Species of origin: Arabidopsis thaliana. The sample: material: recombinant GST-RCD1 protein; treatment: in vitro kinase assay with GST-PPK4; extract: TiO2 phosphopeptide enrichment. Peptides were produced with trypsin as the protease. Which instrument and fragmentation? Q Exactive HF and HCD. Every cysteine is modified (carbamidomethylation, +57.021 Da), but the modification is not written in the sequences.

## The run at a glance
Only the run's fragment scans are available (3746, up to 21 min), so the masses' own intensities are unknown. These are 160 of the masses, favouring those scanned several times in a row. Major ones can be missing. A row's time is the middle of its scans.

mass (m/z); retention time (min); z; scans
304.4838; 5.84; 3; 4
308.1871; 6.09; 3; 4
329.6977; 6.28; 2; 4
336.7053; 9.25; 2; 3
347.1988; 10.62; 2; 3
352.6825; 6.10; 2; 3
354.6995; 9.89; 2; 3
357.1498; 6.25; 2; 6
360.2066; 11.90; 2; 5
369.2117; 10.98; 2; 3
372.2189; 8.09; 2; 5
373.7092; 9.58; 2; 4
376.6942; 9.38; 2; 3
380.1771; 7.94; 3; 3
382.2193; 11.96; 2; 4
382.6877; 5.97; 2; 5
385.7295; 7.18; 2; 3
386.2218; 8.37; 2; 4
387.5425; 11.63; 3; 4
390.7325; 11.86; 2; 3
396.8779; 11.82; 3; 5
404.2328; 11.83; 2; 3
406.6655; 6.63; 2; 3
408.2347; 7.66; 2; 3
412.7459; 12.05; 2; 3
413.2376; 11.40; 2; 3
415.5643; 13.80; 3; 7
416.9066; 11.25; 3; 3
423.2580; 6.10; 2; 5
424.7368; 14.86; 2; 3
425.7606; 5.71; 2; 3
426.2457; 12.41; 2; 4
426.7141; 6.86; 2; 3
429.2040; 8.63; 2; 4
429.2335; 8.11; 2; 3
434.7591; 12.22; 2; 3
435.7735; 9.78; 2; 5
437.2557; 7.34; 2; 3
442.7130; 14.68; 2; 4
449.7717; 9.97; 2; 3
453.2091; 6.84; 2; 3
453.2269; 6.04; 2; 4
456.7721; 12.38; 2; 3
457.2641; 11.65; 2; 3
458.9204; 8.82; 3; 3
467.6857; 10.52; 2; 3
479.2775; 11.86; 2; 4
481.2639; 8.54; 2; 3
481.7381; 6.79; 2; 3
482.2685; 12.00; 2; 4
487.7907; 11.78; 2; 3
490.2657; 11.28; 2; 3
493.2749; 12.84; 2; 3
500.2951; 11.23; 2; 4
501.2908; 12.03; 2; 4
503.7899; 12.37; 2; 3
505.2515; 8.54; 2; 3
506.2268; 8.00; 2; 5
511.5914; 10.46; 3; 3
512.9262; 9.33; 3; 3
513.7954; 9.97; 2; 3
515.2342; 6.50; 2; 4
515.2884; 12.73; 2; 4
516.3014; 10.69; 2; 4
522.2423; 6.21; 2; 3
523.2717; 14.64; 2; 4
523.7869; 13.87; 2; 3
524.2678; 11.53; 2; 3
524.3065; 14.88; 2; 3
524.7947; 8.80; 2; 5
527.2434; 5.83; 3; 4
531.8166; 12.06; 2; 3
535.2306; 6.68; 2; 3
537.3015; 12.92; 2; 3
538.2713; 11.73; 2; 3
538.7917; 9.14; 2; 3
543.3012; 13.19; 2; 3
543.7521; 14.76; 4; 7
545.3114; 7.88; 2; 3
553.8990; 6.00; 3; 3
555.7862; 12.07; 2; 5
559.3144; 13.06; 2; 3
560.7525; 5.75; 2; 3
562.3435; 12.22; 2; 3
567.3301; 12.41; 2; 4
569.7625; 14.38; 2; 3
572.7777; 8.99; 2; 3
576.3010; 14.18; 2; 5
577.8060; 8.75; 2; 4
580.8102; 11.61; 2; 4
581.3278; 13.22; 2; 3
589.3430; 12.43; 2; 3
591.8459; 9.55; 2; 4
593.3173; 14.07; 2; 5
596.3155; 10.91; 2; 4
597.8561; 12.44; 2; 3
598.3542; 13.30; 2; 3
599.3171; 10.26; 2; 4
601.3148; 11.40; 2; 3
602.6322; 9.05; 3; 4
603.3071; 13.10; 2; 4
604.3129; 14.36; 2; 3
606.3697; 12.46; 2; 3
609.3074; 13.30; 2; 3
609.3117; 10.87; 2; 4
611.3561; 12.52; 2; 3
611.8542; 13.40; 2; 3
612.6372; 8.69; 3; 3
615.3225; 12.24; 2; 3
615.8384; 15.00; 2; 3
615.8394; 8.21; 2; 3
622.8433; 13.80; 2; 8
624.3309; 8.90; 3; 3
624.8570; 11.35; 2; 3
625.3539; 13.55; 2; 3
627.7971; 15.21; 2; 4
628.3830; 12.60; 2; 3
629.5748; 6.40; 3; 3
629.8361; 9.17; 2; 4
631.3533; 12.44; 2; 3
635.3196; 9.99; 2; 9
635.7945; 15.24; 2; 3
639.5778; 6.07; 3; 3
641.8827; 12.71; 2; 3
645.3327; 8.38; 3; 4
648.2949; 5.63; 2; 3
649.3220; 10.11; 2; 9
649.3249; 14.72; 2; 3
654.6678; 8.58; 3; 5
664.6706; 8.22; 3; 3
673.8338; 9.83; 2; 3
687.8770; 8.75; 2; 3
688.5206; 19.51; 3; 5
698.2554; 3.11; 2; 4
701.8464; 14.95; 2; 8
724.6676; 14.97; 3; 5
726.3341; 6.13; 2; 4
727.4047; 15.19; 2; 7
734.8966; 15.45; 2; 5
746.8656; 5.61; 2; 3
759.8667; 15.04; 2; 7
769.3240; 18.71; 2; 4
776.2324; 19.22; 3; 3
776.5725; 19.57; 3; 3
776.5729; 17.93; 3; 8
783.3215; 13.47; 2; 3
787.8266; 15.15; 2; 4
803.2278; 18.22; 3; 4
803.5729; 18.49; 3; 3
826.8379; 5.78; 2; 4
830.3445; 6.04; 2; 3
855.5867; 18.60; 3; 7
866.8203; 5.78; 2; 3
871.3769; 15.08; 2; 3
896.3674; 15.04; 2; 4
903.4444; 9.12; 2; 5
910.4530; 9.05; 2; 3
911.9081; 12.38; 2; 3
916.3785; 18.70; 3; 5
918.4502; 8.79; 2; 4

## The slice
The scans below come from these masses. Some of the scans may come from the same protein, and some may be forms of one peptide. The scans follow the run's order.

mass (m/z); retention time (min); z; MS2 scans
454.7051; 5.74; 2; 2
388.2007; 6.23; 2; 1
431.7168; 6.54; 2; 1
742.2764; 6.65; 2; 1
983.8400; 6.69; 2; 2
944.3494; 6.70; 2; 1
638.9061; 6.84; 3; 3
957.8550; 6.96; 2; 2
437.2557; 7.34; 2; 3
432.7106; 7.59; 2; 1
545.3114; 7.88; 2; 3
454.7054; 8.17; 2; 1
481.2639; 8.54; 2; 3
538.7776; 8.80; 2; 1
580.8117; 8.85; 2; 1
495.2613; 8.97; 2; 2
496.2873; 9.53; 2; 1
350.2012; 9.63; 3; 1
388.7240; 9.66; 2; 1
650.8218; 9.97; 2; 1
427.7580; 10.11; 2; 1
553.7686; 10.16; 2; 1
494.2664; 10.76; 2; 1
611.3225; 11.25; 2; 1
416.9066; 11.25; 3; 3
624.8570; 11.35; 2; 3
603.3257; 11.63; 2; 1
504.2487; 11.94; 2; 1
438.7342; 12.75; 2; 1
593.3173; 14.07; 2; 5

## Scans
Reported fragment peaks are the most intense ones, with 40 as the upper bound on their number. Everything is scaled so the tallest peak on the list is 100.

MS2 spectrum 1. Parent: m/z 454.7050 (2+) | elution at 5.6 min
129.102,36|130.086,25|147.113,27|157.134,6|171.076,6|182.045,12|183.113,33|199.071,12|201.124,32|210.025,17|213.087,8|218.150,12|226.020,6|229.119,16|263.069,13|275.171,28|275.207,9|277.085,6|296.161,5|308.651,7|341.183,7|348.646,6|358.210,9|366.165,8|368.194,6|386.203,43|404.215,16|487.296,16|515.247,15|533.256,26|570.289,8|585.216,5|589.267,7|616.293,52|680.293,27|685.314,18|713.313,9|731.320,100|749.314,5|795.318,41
First choice: LDM(+15.99)ET(+27.99)GAK 90%
From: Inactive poly [ADP-ribose] polymerase RCD1 (RCD1, Q8RY59)
Assignments: y1-18 (129.102), y1-17 (130.086), y1 (147.113), a2 (201.124), y2 (218.150), b2 (229.119), internal-DM(+15.99) (263.069), y3 (275.171), internal-M(+15.99)E (277.085), y4-18 (386.203), y4 (404.215), y5-18 (515.247), y5 (533.256), y6-64 (616.293), y6 (680.293), y7-64 (731.320), y7 (795.318)

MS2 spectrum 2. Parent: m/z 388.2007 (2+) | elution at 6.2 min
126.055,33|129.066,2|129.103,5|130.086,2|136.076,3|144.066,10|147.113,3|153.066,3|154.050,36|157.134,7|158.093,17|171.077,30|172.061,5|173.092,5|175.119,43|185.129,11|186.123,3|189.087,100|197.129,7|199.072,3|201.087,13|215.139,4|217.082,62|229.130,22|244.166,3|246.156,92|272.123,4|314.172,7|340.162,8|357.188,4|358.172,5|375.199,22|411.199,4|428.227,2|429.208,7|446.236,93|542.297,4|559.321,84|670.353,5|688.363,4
First choice: SEIAEAR 99%
From: Inactive poly [ADP-ribose] polymerase RCD1 (RCD1, Q8RY59)
Assignments: internal-IA-28 (157.134), y1-17 (158.093), internal-AE-28 (173.092), y1 (175.119), internal-IA (185.129), a2 (189.087), b2-18 (199.072), internal-AE (201.087), b2 (217.082), y2-17 (229.130), y2 (246.156), internal-AEA (272.123), internal-EIA (314.172), y3-18 (357.188), y3-17 (358.172), y3 (375.199), y4-18 (428.227), y4-17 (429.208), y4 (446.236), y5-17 (542.297), y5 (559.321), y6-18 (670.353), y6 (688.363)

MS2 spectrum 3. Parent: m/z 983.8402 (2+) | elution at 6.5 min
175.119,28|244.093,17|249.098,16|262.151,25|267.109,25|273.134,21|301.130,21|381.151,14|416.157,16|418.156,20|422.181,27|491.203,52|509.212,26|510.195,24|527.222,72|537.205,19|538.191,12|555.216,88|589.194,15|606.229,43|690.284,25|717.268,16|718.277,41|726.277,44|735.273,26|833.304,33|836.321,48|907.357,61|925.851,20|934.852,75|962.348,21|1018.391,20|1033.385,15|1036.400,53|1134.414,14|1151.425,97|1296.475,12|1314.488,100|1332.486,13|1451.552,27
First choice: SSNEHYDEATEDS(+79.97)CSR 95%
From: Inactive poly [ADP-ribose] polymerase RCD1 (RCD1, Q8RY59)
Assignments: y1 (175.119), internal-NE (244.093), internal-EH-18 (249.098), y2 (262.151), internal-EH (267.109), internal-HY-28 (273.134), internal-HY (301.130), internal-NEH (381.151), internal-HYD (416.157), b4 (418.156), y3 (422.181), y4-98 (491.203), a5 (527.222), b5-18 (537.205), b5-17 (538.191), b5 (555.216), y5-98 (606.229), a6 (690.284), b6 (718.277), y12-98(2+) (726.277), y6-98 (735.273), b7 (833.304), y7-98 (836.321), y8-98 (907.357), parent-98(2+) (934.852), b8 (962.348), b9 (1033.385), y9-98 (1036.400), y10-98 (1151.425), y11-98 (1314.488), y12-98 (1451.552)

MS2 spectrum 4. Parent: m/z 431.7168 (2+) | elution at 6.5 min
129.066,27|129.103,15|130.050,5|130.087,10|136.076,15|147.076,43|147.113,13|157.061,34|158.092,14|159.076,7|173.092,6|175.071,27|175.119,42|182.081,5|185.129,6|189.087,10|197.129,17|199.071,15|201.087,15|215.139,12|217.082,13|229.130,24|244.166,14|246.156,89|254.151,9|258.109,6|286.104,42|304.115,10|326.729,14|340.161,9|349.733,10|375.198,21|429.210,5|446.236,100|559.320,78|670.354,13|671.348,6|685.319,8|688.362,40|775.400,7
Relative to scan 2, this peptide measures about 87.03 Da heavier. The peaks in common include scan 2's y1, y2, y3, y4, y5 and y6. Shifted by that mass: that scan's b2 to 304.115 (b3 here).
First choice: SSEIAEAR 99%
From: Inactive poly [ADP-ribose] polymerase RCD1 (RCD1, Q8RY59)
Assignments: a2 (147.076), b2-18 (157.061), y1-17 (158.092), internal-AE-28 (173.092), b2 (175.071), y1 (175.119), internal-IA (185.129), internal-SE-28 (189.087), internal-SE-18 (199.071), internal-AE (201.087), internal-SE (217.082), y2-17 (229.130), y2 (246.156), b3-18 (286.104), b3 (304.115), y3 (375.198), y4-17 (429.210), y4 (446.236), y5 (559.320), y6-18 (670.354), y6 (688.362), y7 (775.400)

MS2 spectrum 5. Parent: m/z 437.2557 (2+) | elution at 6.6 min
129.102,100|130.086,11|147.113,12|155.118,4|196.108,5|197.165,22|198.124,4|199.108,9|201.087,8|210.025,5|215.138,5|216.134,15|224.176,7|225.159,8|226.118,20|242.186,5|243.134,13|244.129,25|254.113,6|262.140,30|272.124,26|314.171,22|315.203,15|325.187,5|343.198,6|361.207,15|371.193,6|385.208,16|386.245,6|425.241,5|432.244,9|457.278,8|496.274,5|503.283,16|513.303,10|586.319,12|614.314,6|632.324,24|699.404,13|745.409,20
First choice: KLEAAVS(+27.99)K 90%
From: Inactive poly [ADP-ribose] polymerase RCD1 (RCD1, Q8RY59)
Assignments: y1-18 (129.102), y1-17 (130.086), y1 (147.113), b2-18 (224.176), b2-17 (225.159), b2 (242.186), y2-18 (244.129), internal-EAA-18 (254.113), y2 (262.140), internal-EAA (272.124), internal-LEA (314.171), y3-18 (343.198), y3 (361.207), internal-EAAV (371.193), internal-LEAA (385.208), b4-17 (425.241), y4 (432.244), b5-17 (496.274), y5 (503.283), b5 (513.303), y6-18 (614.314), y6 (632.324), y7 (745.409)

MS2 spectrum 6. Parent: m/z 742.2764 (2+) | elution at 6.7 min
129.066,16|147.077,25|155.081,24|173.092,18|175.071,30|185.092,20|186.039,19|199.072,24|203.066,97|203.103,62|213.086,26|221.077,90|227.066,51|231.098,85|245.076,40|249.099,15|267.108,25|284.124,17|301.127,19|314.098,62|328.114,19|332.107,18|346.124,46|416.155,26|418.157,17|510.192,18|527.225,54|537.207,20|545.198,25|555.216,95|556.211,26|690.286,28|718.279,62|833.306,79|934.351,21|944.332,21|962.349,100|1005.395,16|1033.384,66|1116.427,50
Against scan 3, the neutral mass is about 483.13 Da lighter. Recurring here: scan 3's b4, b5, b6, b7, b8 and b9.
First choice: SSNEHYDEATEDS 99%
From: Inactive poly [ADP-ribose] polymerase RCD1 (RCD1, Q8RY59)
Assignments: a2 (147.077), internal-AT-18 (155.081), internal-AT (173.092), b2 (175.071), y2-18 (203.066), internal-TE-28 (203.103), internal-TE-18 (213.086), y2 (221.077), internal-DE-18 (227.066), internal-TE (231.098), internal-DE (245.076), internal-EH-18 (249.099), internal-EH (267.108), internal-HY (301.127), internal-TED-18 (328.114), y3-18 (332.107), internal-TED (346.124), internal-HYD (416.155), b4 (418.157), a5 (527.225), b5-18 (537.207), internal-EHYD (545.198), b5 (555.216), a6 (690.286), b6 (718.279), b7 (833.306), a8 (934.351), b8-18 (944.332), b8 (962.349), a9 (1005.395), b9 (1033.384), b10-18 (1116.427)

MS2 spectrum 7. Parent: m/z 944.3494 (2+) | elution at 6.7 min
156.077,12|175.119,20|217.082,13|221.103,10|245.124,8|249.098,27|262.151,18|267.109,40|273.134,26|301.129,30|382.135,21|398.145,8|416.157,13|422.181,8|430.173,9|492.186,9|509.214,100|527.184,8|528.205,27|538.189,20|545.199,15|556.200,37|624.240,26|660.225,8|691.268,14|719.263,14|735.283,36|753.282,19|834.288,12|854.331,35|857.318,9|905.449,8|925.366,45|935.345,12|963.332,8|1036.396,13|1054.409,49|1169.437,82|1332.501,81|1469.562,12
Relative to scan 3, this peptide measures about 78.98 Da lighter. The peaks in common include scan 3's y1, y2 and y3.
First choice: SSN(+0.98)EHYDEATEDSCSR 95%
From: Inactive poly [ADP-ribose] polymerase RCD1 (RCD1, Q8RY59)
Assignments: y1 (175.119), y2-17 (245.124), internal-EH-18 (249.098), y2 (262.151), internal-EH (267.109), internal-HY-28 (273.134), internal-HY (301.129), internal-N(+0.98)EH (382.135), internal-HYD (416.157), y3 (422.181), internal-EHY (430.173), y4-17 (492.186), y4 (509.214), a5 (528.205), b5-18 (538.189), internal-N(+0.98)EHY (545.199), b5 (556.200), y5 (624.240), a6 (691.268), b6 (719.263), y12(2+) (735.283), y6 (753.282), b7 (834.288), y7 (854.331), y14(2+) (857.318), y8 (925.366), parent-18(2+) (935.345), b8 (963.332), y9-18 (1036.396), y9 (1054.409), y10 (1169.437), y11 (1332.501), y12 (1469.562)

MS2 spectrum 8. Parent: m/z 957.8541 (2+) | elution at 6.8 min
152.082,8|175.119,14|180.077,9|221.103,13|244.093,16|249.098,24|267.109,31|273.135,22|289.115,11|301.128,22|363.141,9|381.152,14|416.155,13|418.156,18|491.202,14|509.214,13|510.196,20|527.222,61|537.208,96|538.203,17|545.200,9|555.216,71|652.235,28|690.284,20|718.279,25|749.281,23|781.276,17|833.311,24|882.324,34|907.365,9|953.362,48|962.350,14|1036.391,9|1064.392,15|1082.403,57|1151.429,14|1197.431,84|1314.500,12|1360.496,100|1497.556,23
First choice: SSNEHYDEATEDSCS(+27.99)R 45%; SSNEHYDEATEDS(+27.99)CSR 40%; anything else 15%
These differ only in where the modification sits.
From: Inactive poly [ADP-ribose] polymerase RCD1 (RCD1, Q8RY59)
Assignments, assuming the first: y1 (175.119), internal-NE (244.093), internal-EH-18 (249.098), internal-EH (267.109), internal-HY-28 (273.135), b3 (289.115), internal-HY (301.128), internal-NEH-18 (363.141), internal-NEH (381.152), internal-HYD (416.155), b4 (418.156), a5 (527.222), y4 (537.208), internal-EHYD (545.200), b5 (555.216), y5 (652.235), a6 (690.284), b6 (718.279), y12(2+) (749.281), y6 (781.276), b7 (833.311), y7 (882.324), y8 (953.362), b8 (962.350), y9-18 (1064.392), y9 (1082.403), y10 (1197.431), y11 (1360.496), y12 (1497.556)

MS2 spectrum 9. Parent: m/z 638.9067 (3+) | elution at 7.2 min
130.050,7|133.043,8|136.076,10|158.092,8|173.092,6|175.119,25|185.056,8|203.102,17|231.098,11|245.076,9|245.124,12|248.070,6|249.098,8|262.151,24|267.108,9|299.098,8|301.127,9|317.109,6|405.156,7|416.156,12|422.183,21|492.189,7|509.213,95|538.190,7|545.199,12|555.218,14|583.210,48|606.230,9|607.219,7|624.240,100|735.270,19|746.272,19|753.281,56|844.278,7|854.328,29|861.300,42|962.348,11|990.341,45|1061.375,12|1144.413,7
Against scan 7, this peptide measures about 27.01 Da heavier. Recurring here: scan 7's y1, y2, y3, y4, y5, y6 and y7. Moved by the same mass: scan 7's b5 to 583.210, b6 to 746.272, b7 to 861.300, b8 to 990.341.
First choice: (+27.99)-SSNEHYDEATEDSCSR 85%; anything else 15%
From: Inactive poly [ADP-ribose] polymerase RCD1 (RCD1, Q8RY59)
Assignments: C(cam) immonium (133.043), Y immonium (136.076), y1-17 (158.092), internal-AT (173.092), y1 (175.119), b2-18 (185.056), internal-TE-28 (203.102), internal-TE (231.098), internal-DE (245.076), y2-17 (245.124), internal-SC (248.070), internal-EH-18 (249.098), y2 (262.151), internal-EH (267.108), b3-18 (299.098), internal-HY (301.127), b3 (317.109), y3-17 (405.156), internal-HYD (416.156), y3 (422.183), y4-17 (492.189), y4 (509.213), internal-EHYD (545.199), a5 (555.218), b5 (583.210), y5-18 (606.230), y5-17 (607.219), y5 (624.240), b6 (746.272), y6 (753.281), b7-17 (844.278), y7 (854.328), b7 (861.300), a8 (962.348), b8 (990.341), b9 (1061.375), b10-18 (1144.413)

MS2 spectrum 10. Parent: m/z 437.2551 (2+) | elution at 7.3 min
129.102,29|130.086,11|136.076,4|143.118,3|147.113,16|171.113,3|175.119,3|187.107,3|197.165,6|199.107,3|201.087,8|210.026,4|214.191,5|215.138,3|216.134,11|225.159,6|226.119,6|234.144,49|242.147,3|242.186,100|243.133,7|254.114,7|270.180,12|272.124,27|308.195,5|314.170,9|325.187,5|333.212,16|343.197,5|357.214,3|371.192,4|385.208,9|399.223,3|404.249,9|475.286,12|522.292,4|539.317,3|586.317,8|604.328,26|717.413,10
First choice: K(+27.99)LEAAVSK 60%; (+27.99)-KLEAAVSK 30%
These differ only in where the modification sits.
From: Inactive poly [ADP-ribose] polymerase RCD1 (RCD1, Q8RY59)
Assignments, assuming the first: a1 (129.102), y1-17 (130.086), internal-AV-28 (143.118), y1 (147.113), internal-AV (171.113), internal-VS (187.107), internal-EA (201.087), internal-LE-28 (215.138), y2-18 (216.134), y2 (234.144), internal-AAV (242.147), a2 (242.186), internal-LE (243.133), internal-EAA-18 (254.114), b2 (270.180), internal-EAA (272.124), internal-LEA (314.170), y3 (333.212), internal-EAAV (371.192), internal-LEAA (385.208), b3 (399.223), y4 (404.249), y5 (475.286), y6-18 (586.317), y6 (604.328), y7 (717.413)

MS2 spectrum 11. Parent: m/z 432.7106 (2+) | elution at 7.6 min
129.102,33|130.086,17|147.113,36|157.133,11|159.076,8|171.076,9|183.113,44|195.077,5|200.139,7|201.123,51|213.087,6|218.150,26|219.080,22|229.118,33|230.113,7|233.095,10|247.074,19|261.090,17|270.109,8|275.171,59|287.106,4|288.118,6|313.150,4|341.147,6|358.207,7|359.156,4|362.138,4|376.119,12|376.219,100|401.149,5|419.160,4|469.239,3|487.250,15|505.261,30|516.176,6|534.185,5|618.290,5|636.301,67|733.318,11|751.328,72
Compared with scan 1, this peptide measures about 43.99 Da lighter. Shared peaks include scan 1's b2, y1, y2 and y3. Moved by the same mass: that scan's y6 to 636.301, y7 to 751.328.
First choice: LDMETGAK 99%
From: Inactive poly [ADP-ribose] polymerase RCD1 (RCD1, Q8RY59)
Assignments: y1-18 (129.102), y1-17 (130.086), y1 (147.113), internal-TG (159.076), y2-18 (200.139), a2 (201.123), y2 (218.150), internal-DM-28 (219.080), b2 (229.118), internal-TGA (230.113), internal-ME-28 (233.095), internal-DM (247.074), internal-ME (261.090), internal-ETG-18 (270.109), y3 (275.171), internal-ETG (288.118), y4-18 (358.207), internal-ETGA (359.156), internal-MET (362.138), internal-DME (376.119), y4 (376.219), internal-METG (419.160), y5-18 (487.250), y5 (505.261), y6-18 (618.290), y6 (636.301), y7-18 (733.318), y7 (751.328)

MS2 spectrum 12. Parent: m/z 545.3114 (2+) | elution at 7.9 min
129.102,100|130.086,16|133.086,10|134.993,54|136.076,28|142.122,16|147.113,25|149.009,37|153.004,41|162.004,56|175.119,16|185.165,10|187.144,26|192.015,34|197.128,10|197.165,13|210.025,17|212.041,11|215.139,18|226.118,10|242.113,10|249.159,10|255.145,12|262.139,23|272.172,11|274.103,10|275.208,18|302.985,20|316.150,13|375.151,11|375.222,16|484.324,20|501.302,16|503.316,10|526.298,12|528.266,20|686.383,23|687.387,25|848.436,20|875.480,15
First choice: KLTGSEVLDK 85%; anything else 15%
From: Inactive poly [ADP-ribose] polymerase RCD1 (RCD1, Q8RY59)
Assignments: y1-18 (129.102), y1-17 (130.086), y1 (147.113), y2 (262.139), y3 (375.222), y8 (848.436)

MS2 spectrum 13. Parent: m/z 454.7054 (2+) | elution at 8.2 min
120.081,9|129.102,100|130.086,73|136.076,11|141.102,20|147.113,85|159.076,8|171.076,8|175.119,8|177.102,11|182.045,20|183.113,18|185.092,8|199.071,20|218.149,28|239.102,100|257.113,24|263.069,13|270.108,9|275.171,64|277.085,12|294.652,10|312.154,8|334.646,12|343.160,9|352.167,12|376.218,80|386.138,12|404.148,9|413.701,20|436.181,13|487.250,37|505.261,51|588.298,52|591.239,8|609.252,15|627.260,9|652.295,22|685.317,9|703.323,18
The same precursor as scan 1, but 3 min later. A modification may sit on another residue here, which would move the fragments between the two sites. Shared peaks include scan 1's y1, y2 and y3.
First choice: (+27.99)-LDM(+15.99)ETGAK 90%
From: Inactive poly [ADP-ribose] polymerase RCD1 (RCD1, Q8RY59)
Assignments: y1-18 (129.102), y1-17 (130.086), y1 (147.113), internal-TG (159.076), y2 (218.149), b2-18 (239.102), b2 (257.113), internal-DM(+15.99) (263.069), y3 (275.171), internal-M(+15.99)E (277.085), y4 (376.218), b3-18 (386.138), b3 (404.148), y5-18 (487.250), y5 (505.261), y6-64 (588.298), b6-64 (627.260), y6 (652.295), y7-64 (703.323)

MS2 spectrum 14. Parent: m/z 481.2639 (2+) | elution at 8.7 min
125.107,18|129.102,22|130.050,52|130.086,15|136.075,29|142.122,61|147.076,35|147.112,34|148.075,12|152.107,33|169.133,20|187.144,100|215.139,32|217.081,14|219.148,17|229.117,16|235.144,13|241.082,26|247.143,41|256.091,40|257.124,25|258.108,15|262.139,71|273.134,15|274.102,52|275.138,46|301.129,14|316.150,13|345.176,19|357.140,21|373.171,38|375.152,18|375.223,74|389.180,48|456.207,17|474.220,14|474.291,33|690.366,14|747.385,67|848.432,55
Against scan 12, the neutral mass is about 128.10 Da lighter. Shared peaks include that scan's y1, y2, y3 and y8.
First choice: LTGSEVLDK 99%
From: Inactive poly [ADP-ribose] polymerase RCD1 (RCD1, Q8RY59)
Assignments: y1-18 (129.102), y1-17 (130.086), y1 (147.112), a2 (187.144), b2 (215.139), internal-GSE-18 (256.091), y2 (262.139), internal-GSE (274.102), internal-SEV (316.150), internal-GSEV (373.171), internal-TGSE (375.152), y3 (375.223), y4 (474.291), y6 (690.366), y7 (747.385), y8 (848.432)

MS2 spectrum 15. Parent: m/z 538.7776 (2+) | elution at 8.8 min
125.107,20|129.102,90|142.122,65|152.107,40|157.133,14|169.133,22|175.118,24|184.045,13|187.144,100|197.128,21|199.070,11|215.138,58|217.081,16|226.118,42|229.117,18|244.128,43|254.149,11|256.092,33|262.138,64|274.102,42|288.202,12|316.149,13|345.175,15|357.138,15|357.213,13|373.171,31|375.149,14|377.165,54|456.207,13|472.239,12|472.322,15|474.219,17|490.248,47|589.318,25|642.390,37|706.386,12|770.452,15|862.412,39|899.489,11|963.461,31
Compared with scan 14, the neutral mass is about 115.03 Da heavier. The peaks in common include scan 14's b2. Moved by the same mass: that scan's y1 to 262.138 (y2 here), y2 to 377.165 (y3 here), y3 to 490.248 (y4 here), y4 to 589.318 (y5 here), y7 to 862.412 (y8 here).
First choice: LTGSEVLDKD 99%
From: Inactive poly [ADP-ribose] polymerase RCD1 (RCD1, Q8RY59)
Assignments: a2 (187.144), b2-18 (197.128), internal-SE-18 (199.070), b2 (215.138), internal-SE (217.081), internal-EV (229.117), y2-18 (244.128), b3-18 (254.149), internal-GSE-18 (256.092), y2 (262.138), internal-GSE (274.102), internal-SEV (316.149), internal-LDK (357.213), internal-GSEV (373.171), internal-TGSE (375.149), y3 (377.165), y4-18 (472.239), y4 (490.248), y5 (589.318), y8 (862.412), y9 (963.461)

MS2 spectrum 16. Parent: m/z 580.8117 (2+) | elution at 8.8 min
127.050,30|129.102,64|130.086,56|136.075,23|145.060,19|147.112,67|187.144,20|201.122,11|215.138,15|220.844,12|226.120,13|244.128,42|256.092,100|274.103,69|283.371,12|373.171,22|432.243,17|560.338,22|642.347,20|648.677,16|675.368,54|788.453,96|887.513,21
First choice: GSEVLDKDAVK 99%
From: Inactive poly [ADP-ribose] polymerase RCD1 (RCD1, Q8RY59)
Assignments: b2-18 (127.050), y1-18 (129.102), y1-17 (130.086), b2 (145.060), y1 (147.112), internal-DK (244.128), b3-18 (256.092), b3 (274.103), b4 (373.171), y4 (432.243), y5 (560.338), y6 (675.368), y7 (788.453), y8 (887.513)

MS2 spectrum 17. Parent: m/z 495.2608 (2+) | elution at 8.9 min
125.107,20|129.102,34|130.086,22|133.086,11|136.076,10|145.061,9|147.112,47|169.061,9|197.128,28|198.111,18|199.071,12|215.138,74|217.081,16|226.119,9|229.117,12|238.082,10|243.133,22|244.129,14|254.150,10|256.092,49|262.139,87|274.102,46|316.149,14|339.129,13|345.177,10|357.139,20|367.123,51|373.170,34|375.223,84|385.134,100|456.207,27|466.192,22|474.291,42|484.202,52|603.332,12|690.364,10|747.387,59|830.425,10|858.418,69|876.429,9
First choice: LT(+27.99)GSEVLDK 45%; (+27.99)-LTGSEVLDK 45%
These differ only in where the modification sits.
From: Inactive poly [ADP-ribose] polymerase RCD1 (RCD1, Q8RY59)
Assignments, assuming the first: y1-18 (129.102), y1-17 (130.086), internal-GS (145.061), y1 (147.112), internal-SE-18 (199.071), a2 (215.138), internal-SE (217.081), internal-EV (229.117), b2 (243.133), y2-18 (244.129), internal-T(+27.99)GS-18 (256.092), y2 (262.139), internal-T(+27.99)GS (274.102), internal-SEV (316.149), internal-GSEV (373.170), y3 (375.223), y4 (474.291), y5 (603.332), y6 (690.364), y7 (747.387), y8-18 (858.418), y8 (876.429)

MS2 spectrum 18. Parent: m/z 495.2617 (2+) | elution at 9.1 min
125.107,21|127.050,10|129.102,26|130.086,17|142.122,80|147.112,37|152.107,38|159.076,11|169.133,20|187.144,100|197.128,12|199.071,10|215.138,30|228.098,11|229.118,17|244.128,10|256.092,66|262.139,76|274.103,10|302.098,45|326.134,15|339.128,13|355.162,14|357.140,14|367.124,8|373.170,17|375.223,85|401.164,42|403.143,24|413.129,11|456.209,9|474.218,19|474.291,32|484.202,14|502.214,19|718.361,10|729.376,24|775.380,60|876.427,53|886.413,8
Relative to scan 14, this peptide measures about 28.00 Da heavier. The peaks in common include that scan's b2, y1, y2, y3 and y4. Moved by the same mass: that scan's y6 to 718.361, y7 to 775.380, y8 to 876.427.
First choice: LTGS(+27.99)EVLDK 90%
From: Inactive poly [ADP-ribose] polymerase RCD1 (RCD1, Q8RY59)
Assignments: y1-18 (129.102), y1-17 (130.086), y1 (147.112), internal-TG (159.076), a2 (187.144), b2-18 (197.128), b2 (215.138), internal-EV (229.118), y2-18 (244.128), internal-TGS(+27.99)-18 (256.092), y2 (262.139), internal-TGS(+27.99) (274.103), internal-GS(+27.99)E (302.098), y3 (375.223), internal-GS(+27.99)EV (401.164), internal-TGS(+27.99)E (403.143), y4 (474.291), y6 (718.361), y7 (775.380), y8 (876.427)

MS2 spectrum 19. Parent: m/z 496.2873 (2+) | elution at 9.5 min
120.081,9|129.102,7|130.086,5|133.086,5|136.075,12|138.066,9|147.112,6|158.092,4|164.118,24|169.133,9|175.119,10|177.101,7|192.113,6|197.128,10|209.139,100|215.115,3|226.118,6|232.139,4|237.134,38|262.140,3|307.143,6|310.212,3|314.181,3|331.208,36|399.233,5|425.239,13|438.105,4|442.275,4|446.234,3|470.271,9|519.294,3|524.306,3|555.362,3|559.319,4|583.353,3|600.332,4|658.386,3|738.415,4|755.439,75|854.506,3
First choice: HVPVLDVGR 99%
From: Inactive poly [ADP-ribose] polymerase RCD1 (RCD1, Q8RY59)
Assignments: y1-17 (158.092), internal-VP-28 (169.133), y1 (175.119), internal-VP (197.128), a2 (209.139), y2-17 (215.115), y2 (232.139), b2 (237.134), internal-PVL (310.212), y3-17 (314.181), y3 (331.208), internal-PVLD (425.239), y4 (446.234), internal-PVLDV (524.306), y5 (559.319), y6 (658.386), y7-17 (738.415), y7 (755.439), y8 (854.506)

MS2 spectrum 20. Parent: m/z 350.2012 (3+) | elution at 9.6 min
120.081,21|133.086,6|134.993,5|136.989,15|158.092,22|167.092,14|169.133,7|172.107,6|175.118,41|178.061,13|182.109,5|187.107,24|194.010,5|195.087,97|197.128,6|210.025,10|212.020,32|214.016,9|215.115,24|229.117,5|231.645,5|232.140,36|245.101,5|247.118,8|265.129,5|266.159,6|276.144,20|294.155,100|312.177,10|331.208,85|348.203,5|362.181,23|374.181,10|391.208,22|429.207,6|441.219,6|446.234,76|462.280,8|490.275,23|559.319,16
Compared with scan 19, this peptide measures about 57.02 Da heavier. Recurring here: that scan's y1, y2, y3, y4 and y5. Moved by the same mass: scan 19's b2 to 294.155 (b3 here).
First choice: GHVPVLDVGR 99%
From: Inactive poly [ADP-ribose] polymerase RCD1 (RCD1, Q8RY59)
Assignments: y1-17 (158.092), a2 (167.092), internal-VP-28 (169.133), y1 (175.118), b2 (195.087), internal-VP (197.128), y2-17 (215.115), internal-LD (229.117), y2 (232.140), a3 (266.159), b3-18 (276.144), b3 (294.155), y3 (331.208), b4 (391.208), y4-17 (429.207), y4 (446.234), a5 (462.280), b5 (490.275), y5 (559.319)

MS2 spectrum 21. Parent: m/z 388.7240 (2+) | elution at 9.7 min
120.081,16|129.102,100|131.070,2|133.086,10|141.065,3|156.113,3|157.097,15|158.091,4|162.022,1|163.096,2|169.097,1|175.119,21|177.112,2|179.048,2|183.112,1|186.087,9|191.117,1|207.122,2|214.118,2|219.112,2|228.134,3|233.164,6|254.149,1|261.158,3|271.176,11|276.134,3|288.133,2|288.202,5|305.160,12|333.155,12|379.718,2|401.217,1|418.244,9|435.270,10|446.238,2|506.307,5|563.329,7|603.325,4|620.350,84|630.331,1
First choice: GVGGAFIR 99%
From: Inactive poly [ADP-ribose] polymerase RCD1 (RCD1, Q8RY59)
Assignments: F immonium (120.081), a2 (129.102), b2 (157.097), y1-17 (158.091), y1 (175.119), internal-GGA (186.087), internal-AF-28 (191.117), b3 (214.118), internal-AF (219.112), internal-FI-28 (233.164), internal-FI (261.158), y2-17 (271.176), internal-GAF (276.134), y2 (288.202), internal-GGAF (333.155), parent-18(2+) (379.718), y3-17 (418.244), y3 (435.270), y4 (506.307), y5 (563.329), y6-17 (603.325), y6 (620.350)

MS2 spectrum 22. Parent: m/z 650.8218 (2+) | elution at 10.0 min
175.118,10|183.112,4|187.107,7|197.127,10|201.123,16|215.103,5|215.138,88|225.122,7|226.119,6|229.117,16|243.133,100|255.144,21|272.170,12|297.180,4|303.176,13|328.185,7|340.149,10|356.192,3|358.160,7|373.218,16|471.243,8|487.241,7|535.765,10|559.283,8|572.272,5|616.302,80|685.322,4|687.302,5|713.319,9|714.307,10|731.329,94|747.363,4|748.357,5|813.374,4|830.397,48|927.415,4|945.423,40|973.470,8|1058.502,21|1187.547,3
First choice: LEIDVN(+0.98)GGETPR 99%
From: Inactive poly [ADP-ribose] polymerase RCD1 (RCD1, Q8RY59)
Assignments: y1 (175.118), internal-DV-28 (187.107), internal-ID-28 (201.123), internal-DV (215.103), a2 (215.138), b2-18 (225.122), internal-ID (229.117), b2 (243.133), y2-17 (255.144), y2 (272.170), internal-IDV (328.185), internal-EID-18 (340.149), y3-17 (356.192), internal-EID (358.160), y3 (373.218), b4 (471.243), y5 (559.283), y6 (616.302), y7-18 (713.319), y7-17 (714.307), y7 (731.329), y8-17 (813.374), y8 (830.397), y9-18 (927.415), y9 (945.423), y10 (1058.502), y11 (1187.547)

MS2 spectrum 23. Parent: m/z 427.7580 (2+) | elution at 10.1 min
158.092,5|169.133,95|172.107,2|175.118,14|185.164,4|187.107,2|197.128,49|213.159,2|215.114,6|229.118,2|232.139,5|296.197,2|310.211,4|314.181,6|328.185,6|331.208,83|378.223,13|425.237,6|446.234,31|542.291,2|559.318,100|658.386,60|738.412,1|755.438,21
Relative to scan 19, this peptide measures about 137.06 Da lighter. The peaks in common include that scan's y1, y2, y3, y4, y5, y6 and y7.
First choice: VPVLDVGR 99%
From: Inactive poly [ADP-ribose] polymerase RCD1 (RCD1, Q8RY59)
Assignments: y1-17 (158.092), a2 (169.133), y1 (175.118), internal-VL-28 (185.164), b2 (197.128), internal-VL (213.159), y2-17 (215.114), internal-LD (229.118), y2 (232.139), b3 (296.197), internal-PVL (310.211), y3-17 (314.181), internal-VLD (328.185), y3 (331.208), y7(2+) (378.223), internal-PVLD (425.237), y4 (446.234), y5-17 (542.291), y5 (559.318), y6 (658.386), y7-17 (738.412), y7 (755.438)

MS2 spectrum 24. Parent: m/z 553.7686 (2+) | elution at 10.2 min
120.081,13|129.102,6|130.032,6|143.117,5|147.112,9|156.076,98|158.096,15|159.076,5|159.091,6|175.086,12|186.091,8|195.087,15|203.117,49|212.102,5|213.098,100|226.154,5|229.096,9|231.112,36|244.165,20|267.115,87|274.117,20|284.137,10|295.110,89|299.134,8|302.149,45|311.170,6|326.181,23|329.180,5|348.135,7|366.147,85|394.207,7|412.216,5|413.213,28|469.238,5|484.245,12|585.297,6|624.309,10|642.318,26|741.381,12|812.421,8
First choice: M(+15.99)FAVGTASLGH 99%
From: Inactive poly [ADP-ribose] polymerase RCD1 (RCD1, Q8RY59)
Assignments: F immonium (120.081), y1 (156.076), internal-GT (159.076), y2-18 (195.087), y2 (213.098), b2-64 (231.112), a2 (267.115), b2 (295.110), b3-64 (302.149), y3 (326.181), internal-AVGT (329.180), b3-18 (348.135), b3 (366.147), y4 (413.213), y5 (484.245), y6 (585.297), y7-18 (624.309), y7 (642.318), y8 (741.381), y9 (812.421)

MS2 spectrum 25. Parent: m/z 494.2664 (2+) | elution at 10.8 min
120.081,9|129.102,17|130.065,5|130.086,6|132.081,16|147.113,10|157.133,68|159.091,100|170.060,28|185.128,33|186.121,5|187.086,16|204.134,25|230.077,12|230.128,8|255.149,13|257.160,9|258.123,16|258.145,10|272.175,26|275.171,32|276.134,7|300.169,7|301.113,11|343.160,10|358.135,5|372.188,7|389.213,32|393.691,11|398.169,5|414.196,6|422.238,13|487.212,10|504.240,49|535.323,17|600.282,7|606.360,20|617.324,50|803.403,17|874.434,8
First choice: LAWIDNAGK 99%
From: Inactive poly [ADP-ribose] polymerase RCD1 (RCD1, Q8RY59)
Assignments: y1-18 (129.102), y1-17 (130.086), y1 (147.113), a2 (157.133), W immonium (159.091), b2 (185.128), y2-18 (186.121), y2 (204.134), internal-DN (230.077), internal-AW-28 (230.128), y3-18 (257.160), internal-AW (258.123), y3-17 (258.145), internal-WI-28 (272.175), y3 (275.171), internal-WI (300.169), internal-DNA (301.113), internal-IDN (343.160), internal-DNAG (358.135), y4-17 (372.188), y4 (389.213), y7-17(2+) (393.691), internal-IDNA (414.196), y5-17 (487.212), y5 (504.240), y6 (617.324), y7 (803.403), y8 (874.434)

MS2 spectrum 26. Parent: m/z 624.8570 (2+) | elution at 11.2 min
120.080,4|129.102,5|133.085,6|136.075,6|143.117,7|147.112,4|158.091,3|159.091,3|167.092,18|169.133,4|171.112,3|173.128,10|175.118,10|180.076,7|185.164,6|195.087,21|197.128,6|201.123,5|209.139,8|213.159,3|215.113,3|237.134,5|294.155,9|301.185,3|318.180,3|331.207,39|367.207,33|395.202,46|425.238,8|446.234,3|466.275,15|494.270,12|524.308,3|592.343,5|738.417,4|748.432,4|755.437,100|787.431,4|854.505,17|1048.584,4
Against scan 20, this peptide measures about 200.12 Da heavier. Recurring here: that scan's y1, y3 and y4. Shifted by that mass: scan 20's b2 to 395.202 (b4 here), b3 to 494.270 (b5 here).
First choice: SLGHVPVLDVGR 99%
From: Inactive poly [ADP-ribose] polymerase RCD1 (RCD1, Q8RY59)
Assignments: internal-LG-28 (143.117), y1-17 (158.091), internal-GH-28 (167.092), internal-VP-28 (169.133), internal-LG (171.112), a2 (173.128), y1 (175.118), internal-VL-28 (185.164), internal-GH (195.087), internal-VP (197.128), b2 (201.123), internal-HV-28 (209.139), internal-VL (213.159), y2-17 (215.113), internal-HV (237.134), internal-GHV (294.155), y3 (331.207), a4 (367.207), b4 (395.202), internal-PVLD (425.238), y4 (446.234), a5 (466.275), b5 (494.270), internal-PVLDV (524.308), y7-17 (738.417), y7 (755.437), y8 (854.505), y10 (1048.584)

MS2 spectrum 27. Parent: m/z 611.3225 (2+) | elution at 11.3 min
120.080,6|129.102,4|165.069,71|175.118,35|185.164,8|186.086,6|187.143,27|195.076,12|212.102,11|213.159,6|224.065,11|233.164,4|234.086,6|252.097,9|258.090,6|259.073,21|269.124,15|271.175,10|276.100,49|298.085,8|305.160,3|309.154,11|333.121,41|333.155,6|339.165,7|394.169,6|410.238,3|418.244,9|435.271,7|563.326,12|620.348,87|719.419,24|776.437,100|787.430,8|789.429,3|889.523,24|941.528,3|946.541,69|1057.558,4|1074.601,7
Against scan 21, the neutral mass is about 445.20 Da heavier. The peaks in common include scan 21's y1, y3, y5 and y6.
First choice: M(+15.99)QGLGVGGAFIR 99%
From: Inactive poly [ADP-ribose] polymerase RCD1 (RCD1, Q8RY59)
Assignments: F immonium (120.080), y1 (175.118), internal-QG (186.086), b2-64 (212.102), b2-18 (258.090), b2-17 (259.073), b3-64 (269.124), y2-17 (271.175), b2 (276.100), b3 (333.121), internal-GGAF (333.155), y3-17 (418.244), y3 (435.271), y5 (563.326), y6 (620.348), y7 (719.419), y8 (776.437), y9 (889.523), y10 (946.541), y11 (1074.601)

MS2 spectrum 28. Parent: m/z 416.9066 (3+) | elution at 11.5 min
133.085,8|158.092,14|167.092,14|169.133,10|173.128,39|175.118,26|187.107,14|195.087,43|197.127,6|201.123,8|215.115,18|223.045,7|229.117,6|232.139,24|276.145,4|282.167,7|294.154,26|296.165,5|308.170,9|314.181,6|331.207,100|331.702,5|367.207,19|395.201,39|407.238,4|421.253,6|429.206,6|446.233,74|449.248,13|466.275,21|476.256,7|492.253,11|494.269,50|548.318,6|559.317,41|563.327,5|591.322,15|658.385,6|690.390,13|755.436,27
Same neutral mass as scan 26, in a different charge state and at about the same time. The peaks in common include that scan's b2, b4, b5, y1, y3, y4 and y7.
First choice: SLGHVPVLDVGR 99%
From: Inactive poly [ADP-ribose] polymerase RCD1 (RCD1, Q8RY59)
Assignments: y1-17 (158.092), internal-GH-28 (167.092), internal-VP-28 (169.133), a2 (173.128), y1 (175.118), internal-GH (195.087), internal-VP (197.127), b2 (201.123), y2-17 (215.115), internal-LD (229.117), y2 (232.139), internal-GHV (294.154), b6(2+) (296.165), internal-LGH (308.170), y3-17 (314.181), y3 (331.207), a4 (367.207), b4 (395.201), internal-LGHV (407.238), y4-17 (429.206), y4 (446.233), a5 (466.275), b5-18 (476.256), b5 (494.269), y5 (559.317), a6 (563.327), b6 (591.322), y6 (658.385), b7 (690.390), y7 (755.436)

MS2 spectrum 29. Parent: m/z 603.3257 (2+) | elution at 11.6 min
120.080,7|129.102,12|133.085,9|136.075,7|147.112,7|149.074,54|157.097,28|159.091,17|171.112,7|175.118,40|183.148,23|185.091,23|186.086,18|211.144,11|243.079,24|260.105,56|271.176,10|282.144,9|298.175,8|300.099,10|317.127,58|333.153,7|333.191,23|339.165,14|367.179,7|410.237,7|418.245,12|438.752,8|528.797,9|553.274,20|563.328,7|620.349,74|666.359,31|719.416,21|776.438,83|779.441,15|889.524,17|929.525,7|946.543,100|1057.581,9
Compared with scan 27, this peptide measures about 15.99 Da lighter. Shared peaks include scan 27's y1, y5, y6, y7, y8, y9 and y10. Shifted by that mass: that scan's b2 to 260.105, b3 to 317.127.
First choice: MQGLGVGGAFIR 99%
From: Inactive poly [ADP-ribose] polymerase RCD1 (RCD1, Q8RY59)
Assignments: F immonium (120.080), internal-GV-28 (129.102), internal-GV (157.097), internal-GL (171.112), y1 (175.118), internal-QG (186.086), b2-17 (243.079), b2 (260.105), y2-17 (271.176), b3-17 (300.099), b3 (317.127), internal-GGAF (333.153), y3-17 (418.245), y5 (563.328), y6 (620.349), y7 (719.416), y8 (776.438), y9 (889.524), y10-17 (929.525), y10 (946.543), y11-17 (1057.581)

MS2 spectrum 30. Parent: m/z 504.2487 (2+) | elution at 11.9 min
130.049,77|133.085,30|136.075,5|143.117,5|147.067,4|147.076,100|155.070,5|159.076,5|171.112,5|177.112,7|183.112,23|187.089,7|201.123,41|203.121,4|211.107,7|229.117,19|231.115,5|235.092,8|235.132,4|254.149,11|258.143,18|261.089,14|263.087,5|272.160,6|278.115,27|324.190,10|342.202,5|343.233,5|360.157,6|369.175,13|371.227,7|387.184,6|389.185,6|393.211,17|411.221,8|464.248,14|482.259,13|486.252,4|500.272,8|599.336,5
First choice: EVLSAVMMQ 99%
From: Inactive poly [ADP-ribose] polymerase RCD1 (RCD1, Q8RY59)
Assignments: y1-17 (130.049), internal-AV-28 (143.117), y1 (147.076), internal-SA (159.076), internal-AV (171.112), a2 (201.123), internal-VM-28 (203.121), b2-18 (211.107), b2 (229.117), internal-VM (231.115), internal-MM-28 (235.092), internal-LSA-18 (254.149), internal-SAV (258.143), y2-17 (261.089), internal-MM (263.087), internal-LSA (272.160), y2 (278.115), b3-18 (324.190), b3 (342.202), internal-VLSA (371.227), internal-SAVM (389.185), b4-18 (411.221), b5-18 (482.259), b5 (500.272), b6 (599.336)

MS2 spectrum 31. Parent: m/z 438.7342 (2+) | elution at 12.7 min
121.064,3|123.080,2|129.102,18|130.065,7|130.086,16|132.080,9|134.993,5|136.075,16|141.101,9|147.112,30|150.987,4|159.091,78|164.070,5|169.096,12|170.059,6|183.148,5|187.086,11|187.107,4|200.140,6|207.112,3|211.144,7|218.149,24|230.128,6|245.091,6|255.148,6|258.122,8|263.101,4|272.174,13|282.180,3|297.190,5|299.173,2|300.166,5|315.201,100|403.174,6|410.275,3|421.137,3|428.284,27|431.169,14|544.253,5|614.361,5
First choice: (+27.99)-YAWLPAK 85%; anything else 15%
From: Inactive poly [ADP-ribose] polymerase RCD1 (RCD1, Q8RY59)
Assignments: y1-18 (129.102), y1-17 (130.086), Y immonium (136.075), internal-PA-28 (141.101), y1 (147.112), W immonium (159.091), a1 (164.070), internal-PA (169.096), internal-LP-28 (183.148), y2-18 (200.140), internal-LP (211.144), y2 (218.149), internal-AW-28 (230.128), b2-18 (245.091), internal-AW (258.122), b2 (263.101), internal-WL-28 (272.174), internal-LPA (282.180), y3-18 (297.190), y5-17(2+) (299.173), internal-WL (300.166), y3 (315.201), y4-18 (410.275), y4 (428.284), b3-18 (431.169), b4-18 (544.253), y5 (614.361)

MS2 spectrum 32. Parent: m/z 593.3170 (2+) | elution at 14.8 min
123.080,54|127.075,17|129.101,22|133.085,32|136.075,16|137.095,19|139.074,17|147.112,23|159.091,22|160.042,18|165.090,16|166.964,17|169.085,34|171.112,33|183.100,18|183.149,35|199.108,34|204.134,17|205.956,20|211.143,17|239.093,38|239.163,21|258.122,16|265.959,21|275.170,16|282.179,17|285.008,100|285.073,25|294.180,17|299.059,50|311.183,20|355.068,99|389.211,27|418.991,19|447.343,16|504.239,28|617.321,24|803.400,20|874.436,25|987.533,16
Against scan 25, this peptide measures about 198.10 Da heavier. Shared peaks include that scan's y1, y2, y3, y4, y5, y6, y7 and y8.
First choice: TPLAWIDNAGK 99%
From: Inactive poly [ADP-ribose] polymerase RCD1 (RCD1, Q8RY59)
Assignments: y1-18 (129.101), y1 (147.112), W immonium (159.091), a2 (171.112), b2 (199.108), y2 (204.134), y3 (275.170), internal-PLA (282.179), b3-18 (294.180), y4 (389.211), y5 (504.239), y6 (617.321), y7 (803.400), y8 (874.436), y9 (987.533)

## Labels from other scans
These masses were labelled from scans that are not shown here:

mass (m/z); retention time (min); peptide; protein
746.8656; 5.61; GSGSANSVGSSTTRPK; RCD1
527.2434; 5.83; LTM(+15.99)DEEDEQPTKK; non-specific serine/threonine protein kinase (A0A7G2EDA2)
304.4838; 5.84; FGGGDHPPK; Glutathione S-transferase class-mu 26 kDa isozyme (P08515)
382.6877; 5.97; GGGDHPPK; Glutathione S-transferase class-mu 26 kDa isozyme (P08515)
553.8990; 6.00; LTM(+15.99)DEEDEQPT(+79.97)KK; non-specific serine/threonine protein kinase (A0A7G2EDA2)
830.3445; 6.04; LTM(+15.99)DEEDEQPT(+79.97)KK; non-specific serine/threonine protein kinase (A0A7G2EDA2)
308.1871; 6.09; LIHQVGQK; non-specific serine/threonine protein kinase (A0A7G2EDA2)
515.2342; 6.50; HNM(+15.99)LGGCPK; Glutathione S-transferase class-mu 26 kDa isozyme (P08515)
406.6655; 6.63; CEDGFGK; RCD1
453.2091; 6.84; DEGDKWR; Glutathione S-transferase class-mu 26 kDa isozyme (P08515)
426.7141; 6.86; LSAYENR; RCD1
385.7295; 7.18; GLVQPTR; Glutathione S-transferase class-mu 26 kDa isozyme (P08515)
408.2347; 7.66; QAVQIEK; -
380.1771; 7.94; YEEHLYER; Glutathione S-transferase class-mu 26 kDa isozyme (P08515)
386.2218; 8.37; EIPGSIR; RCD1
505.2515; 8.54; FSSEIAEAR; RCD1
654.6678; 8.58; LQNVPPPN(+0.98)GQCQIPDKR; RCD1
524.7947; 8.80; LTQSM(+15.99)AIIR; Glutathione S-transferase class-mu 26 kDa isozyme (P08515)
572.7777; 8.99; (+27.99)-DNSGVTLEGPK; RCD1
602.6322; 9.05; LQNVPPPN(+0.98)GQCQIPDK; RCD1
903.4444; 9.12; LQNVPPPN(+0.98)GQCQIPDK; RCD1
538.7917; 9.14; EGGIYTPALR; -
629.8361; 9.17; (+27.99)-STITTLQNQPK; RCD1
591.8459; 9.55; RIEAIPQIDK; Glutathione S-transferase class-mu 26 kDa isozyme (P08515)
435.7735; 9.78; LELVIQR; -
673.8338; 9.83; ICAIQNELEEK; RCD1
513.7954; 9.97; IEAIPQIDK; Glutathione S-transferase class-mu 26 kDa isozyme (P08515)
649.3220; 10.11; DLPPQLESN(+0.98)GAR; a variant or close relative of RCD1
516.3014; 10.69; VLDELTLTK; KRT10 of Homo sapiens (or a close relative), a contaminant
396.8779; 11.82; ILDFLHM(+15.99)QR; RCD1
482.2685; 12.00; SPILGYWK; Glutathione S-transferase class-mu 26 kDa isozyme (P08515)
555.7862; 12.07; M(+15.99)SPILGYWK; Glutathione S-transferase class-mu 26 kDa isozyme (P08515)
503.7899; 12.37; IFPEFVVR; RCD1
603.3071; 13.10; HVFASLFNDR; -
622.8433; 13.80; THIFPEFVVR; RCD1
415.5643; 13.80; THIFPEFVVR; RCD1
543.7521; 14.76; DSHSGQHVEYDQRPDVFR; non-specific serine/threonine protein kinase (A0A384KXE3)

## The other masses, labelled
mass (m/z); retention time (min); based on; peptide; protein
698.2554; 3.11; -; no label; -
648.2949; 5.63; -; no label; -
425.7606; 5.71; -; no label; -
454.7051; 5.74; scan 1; LDM(+15.99)ET(+27.99)GAK; RCD1
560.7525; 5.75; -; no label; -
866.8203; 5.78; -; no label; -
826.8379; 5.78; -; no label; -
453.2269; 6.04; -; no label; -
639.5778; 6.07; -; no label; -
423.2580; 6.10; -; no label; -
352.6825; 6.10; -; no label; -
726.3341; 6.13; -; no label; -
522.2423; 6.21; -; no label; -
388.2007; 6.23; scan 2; SEIAEAR; RCD1
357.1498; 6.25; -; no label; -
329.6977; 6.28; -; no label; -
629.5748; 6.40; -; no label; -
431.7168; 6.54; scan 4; SSEIAEAR; RCD1
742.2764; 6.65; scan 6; SSNEHYDEATEDS; RCD1
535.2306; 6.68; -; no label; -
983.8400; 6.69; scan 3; SSNEHYDEATEDS(+79.97)CSR; RCD1
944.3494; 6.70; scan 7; SSN(+0.98)EHYDEATEDSCSR; RCD1
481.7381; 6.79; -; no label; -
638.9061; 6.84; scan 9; (+27.99)-SSNEHYDEATEDSCSR; RCD1
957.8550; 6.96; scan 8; SSNEHYDEATEDSCS(+27.99)R (site uncertain); RCD1
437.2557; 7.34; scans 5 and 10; KLEAAVS(+27.99)K; RCD1
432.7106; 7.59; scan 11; LDMETGAK; RCD1
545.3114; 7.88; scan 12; KLTGSEVLDK; RCD1
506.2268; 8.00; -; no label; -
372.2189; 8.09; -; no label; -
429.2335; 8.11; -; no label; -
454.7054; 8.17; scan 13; (+27.99)-LDM(+15.99)ETGAK; RCD1
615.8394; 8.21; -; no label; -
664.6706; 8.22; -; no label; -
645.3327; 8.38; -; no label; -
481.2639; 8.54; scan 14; LTGSEVLDK; RCD1
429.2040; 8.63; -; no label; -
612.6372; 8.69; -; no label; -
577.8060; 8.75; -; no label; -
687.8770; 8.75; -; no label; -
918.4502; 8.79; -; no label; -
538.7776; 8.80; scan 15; LTGSEVLDKD; RCD1
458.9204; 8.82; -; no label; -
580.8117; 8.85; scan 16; GSEVLDKDAVK; RCD1
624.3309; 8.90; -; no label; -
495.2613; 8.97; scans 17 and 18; LTGS(+27.99)EVLDK; RCD1
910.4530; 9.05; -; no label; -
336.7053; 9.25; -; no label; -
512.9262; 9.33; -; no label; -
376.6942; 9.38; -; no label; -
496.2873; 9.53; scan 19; HVPVLDVGR; RCD1
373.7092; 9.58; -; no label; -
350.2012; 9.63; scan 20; GHVPVLDVGR; RCD1
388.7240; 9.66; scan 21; GVGGAFIR; RCD1
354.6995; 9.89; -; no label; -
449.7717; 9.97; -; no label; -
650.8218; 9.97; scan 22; LEIDVN(+0.98)GGETPR; RCD1
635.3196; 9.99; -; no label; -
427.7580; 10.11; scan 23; VPVLDVGR; RCD1
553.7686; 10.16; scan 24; M(+15.99)FAVGTASLGH; RCD1
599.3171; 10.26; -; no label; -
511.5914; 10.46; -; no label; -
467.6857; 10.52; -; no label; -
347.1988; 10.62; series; likely a PEG-type polymer or detergent, in a series with steps of C2H4O; -
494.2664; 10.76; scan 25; LAWIDNAGK; RCD1
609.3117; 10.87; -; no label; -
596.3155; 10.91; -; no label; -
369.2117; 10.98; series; likely a PEG-type polymer or detergent, in a series with steps of C2H4O; -
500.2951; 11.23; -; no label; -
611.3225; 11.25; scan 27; M(+15.99)QGLGVGGAFIR; RCD1
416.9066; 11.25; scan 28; SLGHVPVLDVGR; RCD1
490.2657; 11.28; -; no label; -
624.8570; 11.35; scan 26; SLGHVPVLDVGR; RCD1
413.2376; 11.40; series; likely a PEG-type polymer or detergent, in a series with steps of C2H4O; -
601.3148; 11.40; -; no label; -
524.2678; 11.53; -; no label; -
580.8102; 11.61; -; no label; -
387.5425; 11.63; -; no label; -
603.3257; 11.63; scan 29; MQGLGVGGAFIR; RCD1
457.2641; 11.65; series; likely a PEG-type polymer or detergent, in a series with steps of C2H4O; -
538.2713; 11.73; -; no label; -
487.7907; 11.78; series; likely a PEG-type polymer or detergent, in a series with steps of C2H4O; -
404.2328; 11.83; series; likely a PEG-type polymer or detergent, in a series with steps of C2H4O; -
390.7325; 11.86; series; likely a PEG-type polymer or detergent, in a series with steps of C2H4O; -
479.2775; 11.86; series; likely a PEG-type polymer or detergent, in a series with steps of C2H4O; -
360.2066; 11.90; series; likely a PEG-type polymer or detergent, in a series with steps of C2H4O; -
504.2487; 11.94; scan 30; EVLSAVMMQ; RCD1
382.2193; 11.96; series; likely a PEG-type polymer or detergent, in a series with steps of C2H4O; -
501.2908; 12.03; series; likely a PEG-type polymer or detergent, in a series with steps of C2H4O; -
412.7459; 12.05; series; likely a PEG-type polymer or detergent, in a series with steps of C2H4O; -
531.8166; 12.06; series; likely a PEG-type polymer or detergent, in a series with steps of C2H4O; -
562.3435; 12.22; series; likely a PEG-type polymer or detergent, in a series with steps of C2H4O; -
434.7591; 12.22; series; likely a PEG-type polymer or detergent, in a series with steps of C2H4O; -
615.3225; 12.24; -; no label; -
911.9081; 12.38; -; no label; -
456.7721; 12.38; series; likely a PEG-type polymer or detergent, in a series with steps of C2H4O; -
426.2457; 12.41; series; likely a PEG-type polymer or detergent, in a series with steps of C2H4O; -
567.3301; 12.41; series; likely a PEG-type polymer or detergent, in a series with steps of C2H4O; -
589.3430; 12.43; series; likely a PEG-type polymer or detergent, in a series with steps of C2H4O; -
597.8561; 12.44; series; likely a PEG-type polymer or detergent, in a series with steps of C2H4O; -
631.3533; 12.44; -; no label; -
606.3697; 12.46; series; likely a PEG-type polymer or detergent, in a series with steps of C2H4O; -
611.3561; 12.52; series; likely a PEG-type polymer or detergent, in a series with steps of C2H4O; -
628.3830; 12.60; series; likely a PEG-type polymer or detergent, in a series with steps of C2H4O; -
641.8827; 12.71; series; likely a PEG-type polymer or detergent, in a series with steps of C2H4O; -
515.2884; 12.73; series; likely a PEG-type polymer or detergent, in a series with steps of C2H4O; -
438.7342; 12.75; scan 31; (+27.99)-YAWLPAK; RCD1
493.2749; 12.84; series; likely a PEG-type polymer or detergent, in a series with steps of C2H4O; -
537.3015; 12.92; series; likely a PEG-type polymer or detergent, in a series with steps of C2H4O; -
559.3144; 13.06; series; likely a PEG-type polymer or detergent, in a series with steps of C2H4O; -
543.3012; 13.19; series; likely a PEG-type polymer or detergent, in a series with steps of C2H4O; -
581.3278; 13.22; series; likely a PEG-type polymer or detergent, in a series with steps of C2H4O; -
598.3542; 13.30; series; likely a PEG-type polymer or detergent, in a series with steps of C2H4O; -
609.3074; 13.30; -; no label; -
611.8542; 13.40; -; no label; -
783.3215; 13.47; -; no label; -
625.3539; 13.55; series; likely a PEG-type polymer or detergent, in a series with steps of C2H4O; -
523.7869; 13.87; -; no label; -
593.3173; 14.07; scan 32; TPLAWIDNAGK; RCD1
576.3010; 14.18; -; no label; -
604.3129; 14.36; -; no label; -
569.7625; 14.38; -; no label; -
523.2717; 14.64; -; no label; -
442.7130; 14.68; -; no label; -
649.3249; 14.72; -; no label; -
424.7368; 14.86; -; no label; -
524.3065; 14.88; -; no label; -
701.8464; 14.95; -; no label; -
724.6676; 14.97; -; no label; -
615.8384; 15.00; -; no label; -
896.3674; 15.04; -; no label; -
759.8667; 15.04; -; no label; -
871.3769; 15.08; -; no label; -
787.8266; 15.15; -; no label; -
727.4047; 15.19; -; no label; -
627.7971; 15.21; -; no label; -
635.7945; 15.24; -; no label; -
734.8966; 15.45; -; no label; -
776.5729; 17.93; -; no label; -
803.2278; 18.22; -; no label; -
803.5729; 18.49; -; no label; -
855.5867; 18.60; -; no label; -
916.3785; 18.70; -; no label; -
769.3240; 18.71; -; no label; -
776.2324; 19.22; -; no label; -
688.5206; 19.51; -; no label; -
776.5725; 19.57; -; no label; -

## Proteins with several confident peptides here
- Scans 1, 2, 3, 4, 5, 6, 7, 8, 9, 10, 11, 12, 13, 14, 15, 16, 17, 18, 19, 20, 21, 22, 23, 24, 25, 26, 27, 28, 29, 30, 31 and 32: 22 peptides of Inactive poly [ADP-ribose] polymerase RCD1 (RCD1, Q8RY59). These scans cover residues 141-159, 195-206, 230-253, 266-279, 281-299, 301-308, 330-336 and 338-356 of its 589 residues.